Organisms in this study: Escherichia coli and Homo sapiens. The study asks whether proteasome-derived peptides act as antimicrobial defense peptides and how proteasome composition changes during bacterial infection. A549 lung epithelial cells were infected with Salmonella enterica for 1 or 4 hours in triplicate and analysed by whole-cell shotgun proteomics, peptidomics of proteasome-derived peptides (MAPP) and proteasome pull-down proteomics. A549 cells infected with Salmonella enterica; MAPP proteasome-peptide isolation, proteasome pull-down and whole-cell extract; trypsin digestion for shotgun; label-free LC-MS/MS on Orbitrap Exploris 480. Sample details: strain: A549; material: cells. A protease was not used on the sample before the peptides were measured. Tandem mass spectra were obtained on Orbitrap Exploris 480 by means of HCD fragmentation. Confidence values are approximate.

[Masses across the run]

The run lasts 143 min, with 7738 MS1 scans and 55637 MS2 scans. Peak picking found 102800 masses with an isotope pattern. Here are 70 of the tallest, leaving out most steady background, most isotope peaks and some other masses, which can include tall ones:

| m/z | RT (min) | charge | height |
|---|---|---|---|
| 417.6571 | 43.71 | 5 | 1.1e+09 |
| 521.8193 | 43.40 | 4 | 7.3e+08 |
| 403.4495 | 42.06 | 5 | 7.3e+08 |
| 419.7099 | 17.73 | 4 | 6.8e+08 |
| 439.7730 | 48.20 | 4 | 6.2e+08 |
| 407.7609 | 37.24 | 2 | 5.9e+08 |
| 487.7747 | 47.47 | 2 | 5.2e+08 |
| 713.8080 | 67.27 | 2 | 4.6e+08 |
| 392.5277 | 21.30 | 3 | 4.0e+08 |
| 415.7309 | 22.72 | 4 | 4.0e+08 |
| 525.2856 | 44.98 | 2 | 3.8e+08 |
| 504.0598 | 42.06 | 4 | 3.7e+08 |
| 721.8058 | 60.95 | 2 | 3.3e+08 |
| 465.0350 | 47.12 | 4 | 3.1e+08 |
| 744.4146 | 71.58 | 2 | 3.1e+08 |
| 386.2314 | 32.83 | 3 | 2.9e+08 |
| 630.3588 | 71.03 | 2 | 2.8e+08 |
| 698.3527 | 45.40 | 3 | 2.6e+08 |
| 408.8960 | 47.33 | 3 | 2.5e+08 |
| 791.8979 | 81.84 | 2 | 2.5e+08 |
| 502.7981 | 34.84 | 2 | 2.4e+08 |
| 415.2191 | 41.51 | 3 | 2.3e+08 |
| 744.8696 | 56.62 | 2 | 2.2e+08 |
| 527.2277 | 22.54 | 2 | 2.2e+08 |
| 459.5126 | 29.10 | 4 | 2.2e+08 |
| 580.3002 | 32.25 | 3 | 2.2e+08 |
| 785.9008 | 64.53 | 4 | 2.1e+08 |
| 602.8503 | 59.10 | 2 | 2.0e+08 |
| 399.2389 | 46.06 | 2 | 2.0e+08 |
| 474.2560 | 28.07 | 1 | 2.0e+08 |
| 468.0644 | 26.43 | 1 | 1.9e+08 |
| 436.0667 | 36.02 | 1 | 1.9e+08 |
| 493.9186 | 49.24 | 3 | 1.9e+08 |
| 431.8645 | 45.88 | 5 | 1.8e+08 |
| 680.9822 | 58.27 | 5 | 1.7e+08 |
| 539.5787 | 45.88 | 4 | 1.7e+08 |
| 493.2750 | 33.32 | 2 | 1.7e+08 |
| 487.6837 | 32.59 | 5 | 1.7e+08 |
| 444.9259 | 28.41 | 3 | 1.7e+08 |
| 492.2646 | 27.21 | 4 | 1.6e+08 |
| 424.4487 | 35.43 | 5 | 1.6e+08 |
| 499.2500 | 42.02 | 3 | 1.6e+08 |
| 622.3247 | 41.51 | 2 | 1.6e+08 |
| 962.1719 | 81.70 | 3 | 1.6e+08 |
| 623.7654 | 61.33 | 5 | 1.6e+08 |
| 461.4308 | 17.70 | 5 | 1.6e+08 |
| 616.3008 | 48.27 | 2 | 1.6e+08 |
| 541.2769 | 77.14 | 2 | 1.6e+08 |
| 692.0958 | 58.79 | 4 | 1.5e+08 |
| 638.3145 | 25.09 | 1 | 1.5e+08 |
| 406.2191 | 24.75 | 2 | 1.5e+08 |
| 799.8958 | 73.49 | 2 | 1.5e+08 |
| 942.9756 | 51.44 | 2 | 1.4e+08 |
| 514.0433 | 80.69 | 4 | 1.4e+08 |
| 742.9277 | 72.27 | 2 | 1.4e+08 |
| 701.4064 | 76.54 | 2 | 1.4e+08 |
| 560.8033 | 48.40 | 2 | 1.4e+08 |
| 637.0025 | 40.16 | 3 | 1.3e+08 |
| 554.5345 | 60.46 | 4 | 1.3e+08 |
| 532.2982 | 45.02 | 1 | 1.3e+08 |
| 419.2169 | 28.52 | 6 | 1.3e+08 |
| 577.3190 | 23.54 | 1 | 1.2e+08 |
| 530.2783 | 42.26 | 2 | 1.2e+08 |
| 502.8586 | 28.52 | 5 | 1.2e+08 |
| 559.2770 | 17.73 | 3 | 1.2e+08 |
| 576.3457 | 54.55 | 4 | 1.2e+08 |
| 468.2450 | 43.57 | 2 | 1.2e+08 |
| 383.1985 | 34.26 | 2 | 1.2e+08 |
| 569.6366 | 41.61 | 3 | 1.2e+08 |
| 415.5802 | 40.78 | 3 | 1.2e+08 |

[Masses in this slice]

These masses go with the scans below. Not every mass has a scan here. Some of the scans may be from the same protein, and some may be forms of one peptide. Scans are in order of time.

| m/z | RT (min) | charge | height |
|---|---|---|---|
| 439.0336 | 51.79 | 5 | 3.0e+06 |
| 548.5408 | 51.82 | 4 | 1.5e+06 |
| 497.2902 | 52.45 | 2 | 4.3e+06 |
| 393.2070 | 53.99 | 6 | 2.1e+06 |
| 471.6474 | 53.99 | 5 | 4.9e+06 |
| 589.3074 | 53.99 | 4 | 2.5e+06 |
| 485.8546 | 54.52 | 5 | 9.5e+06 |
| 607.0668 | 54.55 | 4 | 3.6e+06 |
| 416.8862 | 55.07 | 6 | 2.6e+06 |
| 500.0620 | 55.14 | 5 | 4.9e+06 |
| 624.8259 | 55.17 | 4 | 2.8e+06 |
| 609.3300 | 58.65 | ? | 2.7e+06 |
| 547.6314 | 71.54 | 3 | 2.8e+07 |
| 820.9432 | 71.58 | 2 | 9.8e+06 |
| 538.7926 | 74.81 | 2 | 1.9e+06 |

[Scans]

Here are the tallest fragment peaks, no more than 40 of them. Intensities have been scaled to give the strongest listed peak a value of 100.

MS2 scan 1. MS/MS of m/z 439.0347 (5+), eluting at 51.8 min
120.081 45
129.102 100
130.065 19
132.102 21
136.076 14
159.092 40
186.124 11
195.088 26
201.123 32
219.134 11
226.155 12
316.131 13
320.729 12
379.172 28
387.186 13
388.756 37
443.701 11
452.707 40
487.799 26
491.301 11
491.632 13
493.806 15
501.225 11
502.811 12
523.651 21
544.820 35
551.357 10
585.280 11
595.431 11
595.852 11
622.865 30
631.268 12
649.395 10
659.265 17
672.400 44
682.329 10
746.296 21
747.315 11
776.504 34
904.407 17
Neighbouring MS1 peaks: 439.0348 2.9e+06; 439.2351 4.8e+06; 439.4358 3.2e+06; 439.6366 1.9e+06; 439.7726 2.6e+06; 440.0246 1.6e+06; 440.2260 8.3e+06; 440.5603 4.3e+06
Ion assignments: 120.081 = immonium F, 136.076 = immonium Y, 159.092 = immonium W, 195.088 = b2, 379.172 = b7++, 388.756 = y6++, 443.701 = b8-H2O++, 452.707 = b8++, 493.806 = y8-H2O++, 502.811 = y8++, 551.357 = y4, 595.431 = PKKLK internal, 595.852 = y9++, 776.504 = y6, 904.407 = b8
Possible sequences:
#1 GHFGRDSFPWEVPKKLKY [0.90]
From: S-adenosylmethionine synthase isoform type-2 (MAT2A, P31153)

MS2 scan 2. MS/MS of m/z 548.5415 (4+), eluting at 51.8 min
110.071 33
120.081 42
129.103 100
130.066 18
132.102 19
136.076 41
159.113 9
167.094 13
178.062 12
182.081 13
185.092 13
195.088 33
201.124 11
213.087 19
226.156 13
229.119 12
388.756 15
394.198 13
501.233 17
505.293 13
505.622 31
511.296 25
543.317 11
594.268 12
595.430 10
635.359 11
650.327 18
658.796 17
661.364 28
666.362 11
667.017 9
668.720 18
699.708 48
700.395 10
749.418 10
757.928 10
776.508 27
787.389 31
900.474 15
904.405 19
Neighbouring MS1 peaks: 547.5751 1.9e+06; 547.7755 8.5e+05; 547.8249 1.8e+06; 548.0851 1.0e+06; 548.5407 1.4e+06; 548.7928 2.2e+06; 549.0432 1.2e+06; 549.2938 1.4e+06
Same neutral mass as scan 1, in a different charge state and at about the same time. Recurring here: scan 1's b2, b8, y6 and y6++.
Ion assignments: 110.071 = immonium H, 120.081 = immonium F, 136.076 = immonium Y, 167.094 = a2, 182.081 = y1, 195.088 = b2, 388.756 = y6++, 501.233 = b9++, 594.268 = b10++, 595.430 = PKKLK internal, 658.796 = b11++, 666.362 = y16+++, 776.508 = y6, 904.405 = b8
Possible sequences:
#1 GHFGRDSFPWEVPKKLKY [0.90]
From: S-adenosylmethionine synthase isoform type-2 (MAT2A, P31153)

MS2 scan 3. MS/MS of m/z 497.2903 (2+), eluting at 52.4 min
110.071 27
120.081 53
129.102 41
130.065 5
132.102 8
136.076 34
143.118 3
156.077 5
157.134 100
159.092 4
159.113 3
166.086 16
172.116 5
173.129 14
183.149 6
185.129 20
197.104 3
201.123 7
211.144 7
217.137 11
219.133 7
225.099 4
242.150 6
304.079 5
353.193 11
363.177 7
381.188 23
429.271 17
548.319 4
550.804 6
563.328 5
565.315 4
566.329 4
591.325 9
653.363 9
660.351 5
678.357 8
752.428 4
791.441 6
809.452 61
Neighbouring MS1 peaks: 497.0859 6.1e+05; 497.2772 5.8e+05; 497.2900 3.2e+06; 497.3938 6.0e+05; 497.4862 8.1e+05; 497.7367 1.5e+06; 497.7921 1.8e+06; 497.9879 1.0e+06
Ion assignments: 110.071 = immonium H, 132.102 = y1, 157.134 = a2, 183.149 = PL-CO internal, 185.129 = b2, 197.104 = SH-CO internal, 201.123 = y2-H2O, 211.144 = PL internal, 219.133 = y2, 225.099 = SH internal, 242.150 = b3, 381.188 = GVSH internal, 429.271 = y4, 548.319 = y5-H2O, 565.315 = b6, 566.329 = y5, 653.363 = y6, 752.428 = y7, 791.441 = y8-H2O, 809.452 = y8
Possible sequences:
#1 AIGVSHPLSI [0.99]
From: S-adenosylmethionine synthase isoform type-2 (MAT2A, P31153)

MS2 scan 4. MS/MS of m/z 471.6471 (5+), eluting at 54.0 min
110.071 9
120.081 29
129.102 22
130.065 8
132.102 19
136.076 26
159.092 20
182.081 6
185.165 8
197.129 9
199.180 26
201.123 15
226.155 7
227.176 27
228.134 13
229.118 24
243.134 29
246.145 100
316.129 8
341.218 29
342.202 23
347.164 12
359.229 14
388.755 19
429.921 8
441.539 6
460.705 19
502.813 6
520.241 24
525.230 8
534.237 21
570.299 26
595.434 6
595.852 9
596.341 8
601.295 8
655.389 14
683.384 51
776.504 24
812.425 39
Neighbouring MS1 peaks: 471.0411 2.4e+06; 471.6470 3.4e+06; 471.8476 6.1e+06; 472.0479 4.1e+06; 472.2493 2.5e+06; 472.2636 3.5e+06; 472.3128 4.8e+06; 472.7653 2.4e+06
Relative to scan 1, this peptide measures about 163.06 Da heavier. Recurring here: that scan's y6, y6++, y8++ and y9++. Moved by the same mass, divided by the ion's charge: scan 1's b7++ to 460.705 (b8++ here), b8++ to 534.237 (b9++ here).
Ion assignments: 110.071 = immonium H, 120.081 = immonium F, 136.076 = immonium Y, 159.092 = immonium W, 182.081 = y1, 388.755 = y6++, 429.921 = y10+++, 460.705 = b8++, 502.813 = y8++, 525.230 = b9-H2O++, 534.237 = b9++, 595.434 = PKKLK internal, 595.852 = y9++, 776.504 = y6
Possible sequences:
#1 YGHFGRDSFPWEVPKKLKY [0.90]
From: S-adenosylmethionine synthase isoform type-2 (MAT2A, P31153)

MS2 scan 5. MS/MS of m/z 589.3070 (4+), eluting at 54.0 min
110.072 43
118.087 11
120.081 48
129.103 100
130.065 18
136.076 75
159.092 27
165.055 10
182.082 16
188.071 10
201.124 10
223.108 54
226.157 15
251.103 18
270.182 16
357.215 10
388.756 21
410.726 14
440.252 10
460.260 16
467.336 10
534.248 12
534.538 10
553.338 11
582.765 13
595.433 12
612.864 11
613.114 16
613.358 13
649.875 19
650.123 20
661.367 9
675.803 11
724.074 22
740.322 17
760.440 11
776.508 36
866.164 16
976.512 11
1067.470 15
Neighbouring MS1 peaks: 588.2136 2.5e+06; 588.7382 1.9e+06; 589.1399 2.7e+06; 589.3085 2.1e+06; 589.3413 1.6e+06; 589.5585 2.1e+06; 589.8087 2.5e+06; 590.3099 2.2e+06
Same neutral mass as scan 4, in a different charge state and at about the same time. Shared peaks include scan 4's y1, y6 and y6++.
Ion assignments: 110.072 = immonium H, 120.081 = immonium F, 136.076 = immonium Y, 159.092 = immonium W, 182.082 = y1, 388.756 = y6++, 467.336 = PKKL internal, 582.765 = b10++, 595.433 = PKKLK internal, 675.803 = b11++, 740.322 = b12++, 776.508 = y6, 1067.470 = b9
Possible sequences:
#1 YGHFGRDSFPWEVPKKLKY [0.90]
From: S-adenosylmethionine synthase isoform type-2 (MAT2A, P31153)

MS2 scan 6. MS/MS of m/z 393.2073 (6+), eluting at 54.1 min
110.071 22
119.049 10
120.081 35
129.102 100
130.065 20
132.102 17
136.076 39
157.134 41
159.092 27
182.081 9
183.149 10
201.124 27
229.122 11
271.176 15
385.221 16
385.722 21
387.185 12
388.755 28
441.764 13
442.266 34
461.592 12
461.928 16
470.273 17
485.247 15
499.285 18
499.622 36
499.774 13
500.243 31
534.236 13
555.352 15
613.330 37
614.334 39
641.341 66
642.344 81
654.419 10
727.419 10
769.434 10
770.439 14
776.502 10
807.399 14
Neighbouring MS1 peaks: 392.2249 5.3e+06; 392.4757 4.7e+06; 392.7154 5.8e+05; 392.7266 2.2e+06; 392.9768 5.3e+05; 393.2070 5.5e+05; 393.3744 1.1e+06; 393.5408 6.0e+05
Same neutral mass as scan 4, in a different charge state and at about the same time. The peaks in common include scan 4's b9++, y1, y6 and y6++.
Ion assignments: 110.071 = immonium H, 120.081 = immonium F, 136.076 = immonium Y, 159.092 = immonium W, 182.081 = y1, 388.755 = y6++, 534.236 = b9++, 776.502 = y6
Possible sequences:
#1 YGHFGRDSFPWEVPKKLKY [0.60]
From: S-adenosylmethionine synthase isoform type-2 (MAT2A, P31153), if the peptide is right

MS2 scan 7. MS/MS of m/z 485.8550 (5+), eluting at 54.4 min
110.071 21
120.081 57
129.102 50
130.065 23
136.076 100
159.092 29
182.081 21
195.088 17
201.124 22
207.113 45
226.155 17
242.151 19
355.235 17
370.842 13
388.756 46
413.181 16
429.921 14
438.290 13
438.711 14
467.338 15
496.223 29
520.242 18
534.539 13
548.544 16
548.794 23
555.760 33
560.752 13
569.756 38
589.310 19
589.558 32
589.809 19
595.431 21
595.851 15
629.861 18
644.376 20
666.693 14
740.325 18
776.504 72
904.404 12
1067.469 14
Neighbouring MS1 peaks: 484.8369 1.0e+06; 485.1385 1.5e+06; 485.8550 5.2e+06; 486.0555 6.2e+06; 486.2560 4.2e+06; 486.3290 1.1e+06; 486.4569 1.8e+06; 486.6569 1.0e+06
Against scan 4, the neutral mass is about 71.04 Da heavier. The peaks in common include that scan's y1, y6, y6++, y9++ and y10+++. Shifted by that mass, divided by the ion's charge: that scan's b8++ to 496.223 (b9++ here), b9++ to 569.756 (b10++ here).
Ion assignments: 110.071 = immonium H, 120.081 = immonium F, 136.076 = immonium Y, 159.092 = immonium W, 182.081 = y1, 195.088 = GH internal, 207.113 = a2, 226.155 = PK internal, 388.756 = y6++, 413.181 = PWE internal, 429.921 = y10+++, 438.290 = y7++, 496.223 = b9++, 560.752 = b10-H2O++, 569.756 = b10++, 595.431 = PKKLK internal, 595.851 = y9++, 644.376 = y10++, 776.504 = y6, 904.404 = b8
Possible sequences:
#1 AYGHFGRDSFPWEVPKKLKY [0.90]
From: S-adenosylmethionine synthase isoform type-2 (MAT2A, P31153)

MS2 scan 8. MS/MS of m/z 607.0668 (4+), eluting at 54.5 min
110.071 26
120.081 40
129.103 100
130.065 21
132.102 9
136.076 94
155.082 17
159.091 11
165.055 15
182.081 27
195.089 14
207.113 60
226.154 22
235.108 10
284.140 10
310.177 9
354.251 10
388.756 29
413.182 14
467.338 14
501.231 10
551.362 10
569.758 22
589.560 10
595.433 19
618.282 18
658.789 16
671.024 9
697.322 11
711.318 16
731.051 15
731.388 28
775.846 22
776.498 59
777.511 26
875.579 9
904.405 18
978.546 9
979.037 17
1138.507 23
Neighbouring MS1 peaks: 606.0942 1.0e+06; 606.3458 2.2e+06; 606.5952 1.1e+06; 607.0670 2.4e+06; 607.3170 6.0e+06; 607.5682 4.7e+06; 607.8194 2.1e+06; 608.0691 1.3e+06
The same neutral mass as scan 7, at another charge and at about the same time. Recurring here: that scan's b8, b10++, y1, y6 and y6++.
Ion assignments: 110.071 = immonium H, 120.081 = immonium F, 136.076 = immonium Y, 159.091 = immonium W, 182.081 = y1, 195.089 = GH internal, 207.113 = a2, 226.154 = PK internal, 235.108 = b2, 284.140 = PW internal, 310.177 = y2, 354.251 = PKK internal, 388.756 = y6++, 413.182 = PWE internal, 467.338 = PKKL internal, 551.362 = y4, 569.758 = b10++, 595.433 = PKKLK internal, 618.282 = b11++, 711.318 = b12++, 731.051 = y18+++, 731.388 = y18+++ 13C, 775.846 = b13++, 776.498 = y6, 875.579 = y7, 904.405 = b8, 1138.507 = b10
Possible sequences:
#1 AYGHFGRDSFPWEVPKKLKY [0.99]
From: S-adenosylmethionine synthase isoform type-2 (MAT2A, P31153)

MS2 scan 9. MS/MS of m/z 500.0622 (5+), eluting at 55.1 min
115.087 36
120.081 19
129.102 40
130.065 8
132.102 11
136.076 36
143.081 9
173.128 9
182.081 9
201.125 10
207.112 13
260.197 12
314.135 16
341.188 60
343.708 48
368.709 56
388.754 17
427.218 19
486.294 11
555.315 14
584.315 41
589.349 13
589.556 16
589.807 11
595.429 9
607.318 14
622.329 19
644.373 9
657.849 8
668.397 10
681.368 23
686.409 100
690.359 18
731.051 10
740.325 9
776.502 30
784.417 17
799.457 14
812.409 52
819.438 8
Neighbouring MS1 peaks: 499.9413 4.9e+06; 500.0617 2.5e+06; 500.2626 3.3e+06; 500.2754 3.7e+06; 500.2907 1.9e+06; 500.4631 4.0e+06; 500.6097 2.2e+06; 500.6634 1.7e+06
Against scan 7, the neutral mass is about 71.04 Da heavier. Shared peaks include that scan's y1, y6, y6++ and y10++.
Ion assignments: 115.087 = a2, 120.081 = immonium F, 136.076 = immonium Y, 143.081 = b2, 182.081 = y1, 388.754 = y6++, 644.373 = y10++, 731.051 = y18+++, 776.502 = y6
Possible sequences:
#1 AAYGHFGRDSFPWEVPKKLKY [0.90]
From: S-adenosylmethionine synthase isoform type-2 (MAT2A, P31153)
Probably co-isolated: AGLRGEPMPSELKL [z=3] - 132.102 = y1, 260.197 = y2, 584.315 = b6, 681.368 = b7, 686.409 = y6, 812.409 = b8

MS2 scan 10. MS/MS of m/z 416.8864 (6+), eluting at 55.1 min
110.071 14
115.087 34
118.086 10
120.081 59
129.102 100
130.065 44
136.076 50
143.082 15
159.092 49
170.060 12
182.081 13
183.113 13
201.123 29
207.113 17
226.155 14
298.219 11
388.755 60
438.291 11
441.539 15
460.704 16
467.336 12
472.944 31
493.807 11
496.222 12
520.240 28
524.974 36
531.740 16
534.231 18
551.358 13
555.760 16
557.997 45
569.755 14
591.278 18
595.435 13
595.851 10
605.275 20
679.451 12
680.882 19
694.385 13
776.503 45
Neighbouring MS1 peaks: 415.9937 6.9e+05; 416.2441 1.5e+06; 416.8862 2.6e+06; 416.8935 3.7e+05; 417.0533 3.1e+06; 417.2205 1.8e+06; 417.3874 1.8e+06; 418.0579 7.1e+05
The same neutral mass as scan 9, in a different charge state and at about the same time. The peaks in common include scan 9's b2, y1, y6 and y6++.
Ion assignments: 110.071 = immonium H, 115.087 = a2, 120.081 = immonium F, 136.076 = immonium Y, 143.082 = b2, 159.092 = immonium W, 182.081 = y1, 226.155 = PK internal, 388.755 = y6++, 438.291 = y7++, 467.336 = PKKL internal, 493.807 = y8-H2O++, 531.740 = b10++, 551.358 = y4, 595.851 = y9++, 605.275 = b11++, 679.451 = y5, 776.503 = y6
Possible sequences:
#1 AAYGHFGRDSFPWEVPKKLKY [0.90]
From: S-adenosylmethionine synthase isoform type-2 (MAT2A, P31153)

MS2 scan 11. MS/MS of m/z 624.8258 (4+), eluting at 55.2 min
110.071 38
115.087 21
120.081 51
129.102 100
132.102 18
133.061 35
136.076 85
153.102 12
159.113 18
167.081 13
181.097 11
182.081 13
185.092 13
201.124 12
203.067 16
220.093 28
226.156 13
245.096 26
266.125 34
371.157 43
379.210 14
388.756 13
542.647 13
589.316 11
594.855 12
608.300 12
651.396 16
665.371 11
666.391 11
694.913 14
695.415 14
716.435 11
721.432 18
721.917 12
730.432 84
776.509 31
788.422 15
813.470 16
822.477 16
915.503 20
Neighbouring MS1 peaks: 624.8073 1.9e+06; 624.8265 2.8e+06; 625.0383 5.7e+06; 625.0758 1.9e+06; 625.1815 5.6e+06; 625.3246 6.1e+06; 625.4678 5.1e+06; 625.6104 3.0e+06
Same neutral mass as scan 9, at another charge and at about the same time. Shared peaks include that scan's y1, y6 and y6++.
Ion assignments: 110.071 = immonium H, 115.087 = a2, 120.081 = immonium F, 136.076 = immonium Y, 182.081 = y1, 388.756 = y6++, 776.509 = y6
Possible sequences:
#1 AAYGHFGRDSFPWEVPKKLKY [0.60]
From: S-adenosylmethionine synthase isoform type-2 (MAT2A, P31153), if the peptide is right

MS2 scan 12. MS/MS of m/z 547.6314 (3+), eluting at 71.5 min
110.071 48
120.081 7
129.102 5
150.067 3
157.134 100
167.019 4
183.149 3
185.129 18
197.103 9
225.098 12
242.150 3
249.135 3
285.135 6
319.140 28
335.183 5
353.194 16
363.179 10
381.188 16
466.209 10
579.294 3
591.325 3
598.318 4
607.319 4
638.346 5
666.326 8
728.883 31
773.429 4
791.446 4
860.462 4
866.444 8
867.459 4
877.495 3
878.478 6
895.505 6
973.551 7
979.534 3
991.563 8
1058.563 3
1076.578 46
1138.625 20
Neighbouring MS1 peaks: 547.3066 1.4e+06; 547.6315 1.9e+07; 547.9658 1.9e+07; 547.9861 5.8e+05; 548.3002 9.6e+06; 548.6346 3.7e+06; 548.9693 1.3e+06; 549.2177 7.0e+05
Relative to scan 3, the neutral mass is about 647.31 Da heavier. The peaks in common include that scan's b2 and b3. Moved by the same mass: scan 3's y2 to 866.444 (y7 here), y4 to 1076.578 (y9 here).
Ion assignments: 110.071 = immonium H, 120.081 = immonium F, 157.134 = a2, 185.129 = b2, 197.103 = SH-CO internal, 225.098 = SH internal, 242.150 = b3, 285.135 = FH internal, 319.140 = y2, 381.188 = GVSH internal, 466.209 = y3, 579.294 = y4, 598.318 = y10-H2O++, 607.319 = y10++, 666.326 = y5, 728.883 = y13++, 866.444 = y7, 979.534 = y8, 1058.563 = y9-H2O, 1076.578 = y9
Possible sequences:
#1 AIGVSHPLSISIFHY [0.99]
From: S-adenosylmethionine synthase isoform type-2 (MAT2A, P31153)

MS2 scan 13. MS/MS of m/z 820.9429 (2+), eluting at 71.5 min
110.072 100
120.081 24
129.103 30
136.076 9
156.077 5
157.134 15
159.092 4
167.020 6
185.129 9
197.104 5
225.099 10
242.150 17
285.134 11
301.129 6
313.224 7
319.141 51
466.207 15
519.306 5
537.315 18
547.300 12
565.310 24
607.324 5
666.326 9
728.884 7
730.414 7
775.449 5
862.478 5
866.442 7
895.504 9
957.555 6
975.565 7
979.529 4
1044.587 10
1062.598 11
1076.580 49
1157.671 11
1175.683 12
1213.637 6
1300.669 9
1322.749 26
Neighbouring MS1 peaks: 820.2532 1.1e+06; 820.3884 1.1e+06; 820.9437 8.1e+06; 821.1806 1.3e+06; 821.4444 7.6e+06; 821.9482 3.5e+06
Same neutral mass as scan 12, in a different charge state and at about the same time. Shared peaks include that scan's y2, y3, y5, y7, y8, y9, y10++ and y13++.
Ion assignments: 110.072 = immonium H, 120.081 = immonium F, 136.076 = immonium Y, 157.134 = a2, 185.129 = b2, 197.104 = SH-CO internal, 225.099 = SH internal, 242.150 = b3, 285.134 = FH internal, 301.129 = y2-H2O, 319.141 = y2, 466.207 = y3, 537.315 = a6, 547.300 = b6-H2O, 565.310 = b6, 607.324 = y10++, 666.326 = y5, 728.884 = y13++, 730.414 = b14++, 775.449 = b8, 862.478 = b9, 866.442 = y7, 957.555 = b10-H2O, 975.565 = b10, 979.529 = y8, 1044.587 = b11-H2O, 1062.598 = b11, 1076.580 = y9, 1157.671 = b12-H2O, 1175.683 = b12, 1213.637 = y10, 1300.669 = y11, 1322.749 = b13
Possible sequences:
#1 AIGVSHPLSISIFHY [0.99]
From: S-adenosylmethionine synthase isoform type-2 (MAT2A, P31153)

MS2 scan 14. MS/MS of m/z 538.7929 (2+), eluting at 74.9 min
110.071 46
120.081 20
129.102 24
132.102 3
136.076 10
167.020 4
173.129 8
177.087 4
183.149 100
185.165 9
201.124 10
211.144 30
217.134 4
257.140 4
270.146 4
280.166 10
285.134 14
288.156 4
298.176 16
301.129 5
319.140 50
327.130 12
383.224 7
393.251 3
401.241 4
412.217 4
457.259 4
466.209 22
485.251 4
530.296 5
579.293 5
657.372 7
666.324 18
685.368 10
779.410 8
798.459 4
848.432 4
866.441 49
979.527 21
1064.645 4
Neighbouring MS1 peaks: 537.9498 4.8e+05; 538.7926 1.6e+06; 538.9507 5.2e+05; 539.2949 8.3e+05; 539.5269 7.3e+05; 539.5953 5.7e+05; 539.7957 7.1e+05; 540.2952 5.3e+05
Against scan 13, the neutral mass is about 564.30 Da lighter. The peaks in common include that scan's y2, y3, y5, y7 and y8. Moved by the same mass: scan 13's b8 to 211.144 (b2 here), b9 to 298.176 (b3 here).
Ion assignments: 110.071 = immonium H, 120.081 = immonium F, 136.076 = immonium Y, 173.129 = LS-CO internal, 183.149 = a2, 201.124 = LS internal, 211.144 = b2, 257.140 = FH-CO internal, 270.146 = SIS-H2O internal, 280.166 = b3-H2O, 285.134 = FH internal, 288.156 = SIS internal, 298.176 = b3, 301.129 = y2-H2O, 319.140 = y2, 393.251 = b4-H2O, 401.241 = LSIS internal, 466.209 = y3, 485.251 = SIFH internal, 579.293 = y4, 666.324 = y5, 779.410 = y6, 848.432 = y7-H2O, 866.441 = y7, 979.527 = y8
Possible sequences:
#1 PLSISIFHY [0.99]
From: S-adenosylmethionine synthase isoform type-2 (MAT2A, P31153)

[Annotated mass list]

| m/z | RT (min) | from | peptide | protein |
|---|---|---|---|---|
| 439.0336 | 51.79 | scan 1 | GHFGRDSFPWEVPKKLKY | MAT2A |
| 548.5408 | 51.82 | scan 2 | GHFGRDSFPWEVPKKLKY | MAT2A |
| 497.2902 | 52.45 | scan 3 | AIGVSHPLSI | MAT2A |
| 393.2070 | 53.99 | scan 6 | YGHFGRDSFPWEVPKKLKY (uncertain) | MAT2A, if the peptide is right |
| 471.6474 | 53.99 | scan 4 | YGHFGRDSFPWEVPKKLKY | MAT2A |
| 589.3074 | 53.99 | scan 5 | YGHFGRDSFPWEVPKKLKY | MAT2A |
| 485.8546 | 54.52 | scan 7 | AYGHFGRDSFPWEVPKKLKY | MAT2A |
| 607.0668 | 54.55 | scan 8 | AYGHFGRDSFPWEVPKKLKY | MAT2A |
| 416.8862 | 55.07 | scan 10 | AAYGHFGRDSFPWEVPKKLKY | MAT2A |
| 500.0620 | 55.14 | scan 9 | AAYGHFGRDSFPWEVPKKLKY | MAT2A |
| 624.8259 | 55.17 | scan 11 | AAYGHFGRDSFPWEVPKKLKY (uncertain) | MAT2A, if the peptide is right |
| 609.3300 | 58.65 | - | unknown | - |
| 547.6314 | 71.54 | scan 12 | AIGVSHPLSISIFHY | MAT2A |
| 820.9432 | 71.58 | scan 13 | AIGVSHPLSISIFHY | MAT2A |
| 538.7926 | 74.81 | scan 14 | PLSISIFHY | MAT2A |

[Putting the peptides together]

- Scans 1, 2, 3, 4, 5, 7, 8, 9, 10, 12, 13 and 14: 7 peptides of S-adenosylmethionine synthase isoform type-2 (MAT2A, P31153). These scans cover residues 321-335 and 375-395 of its 395 residues. Scans 6 and 11 may belong here too.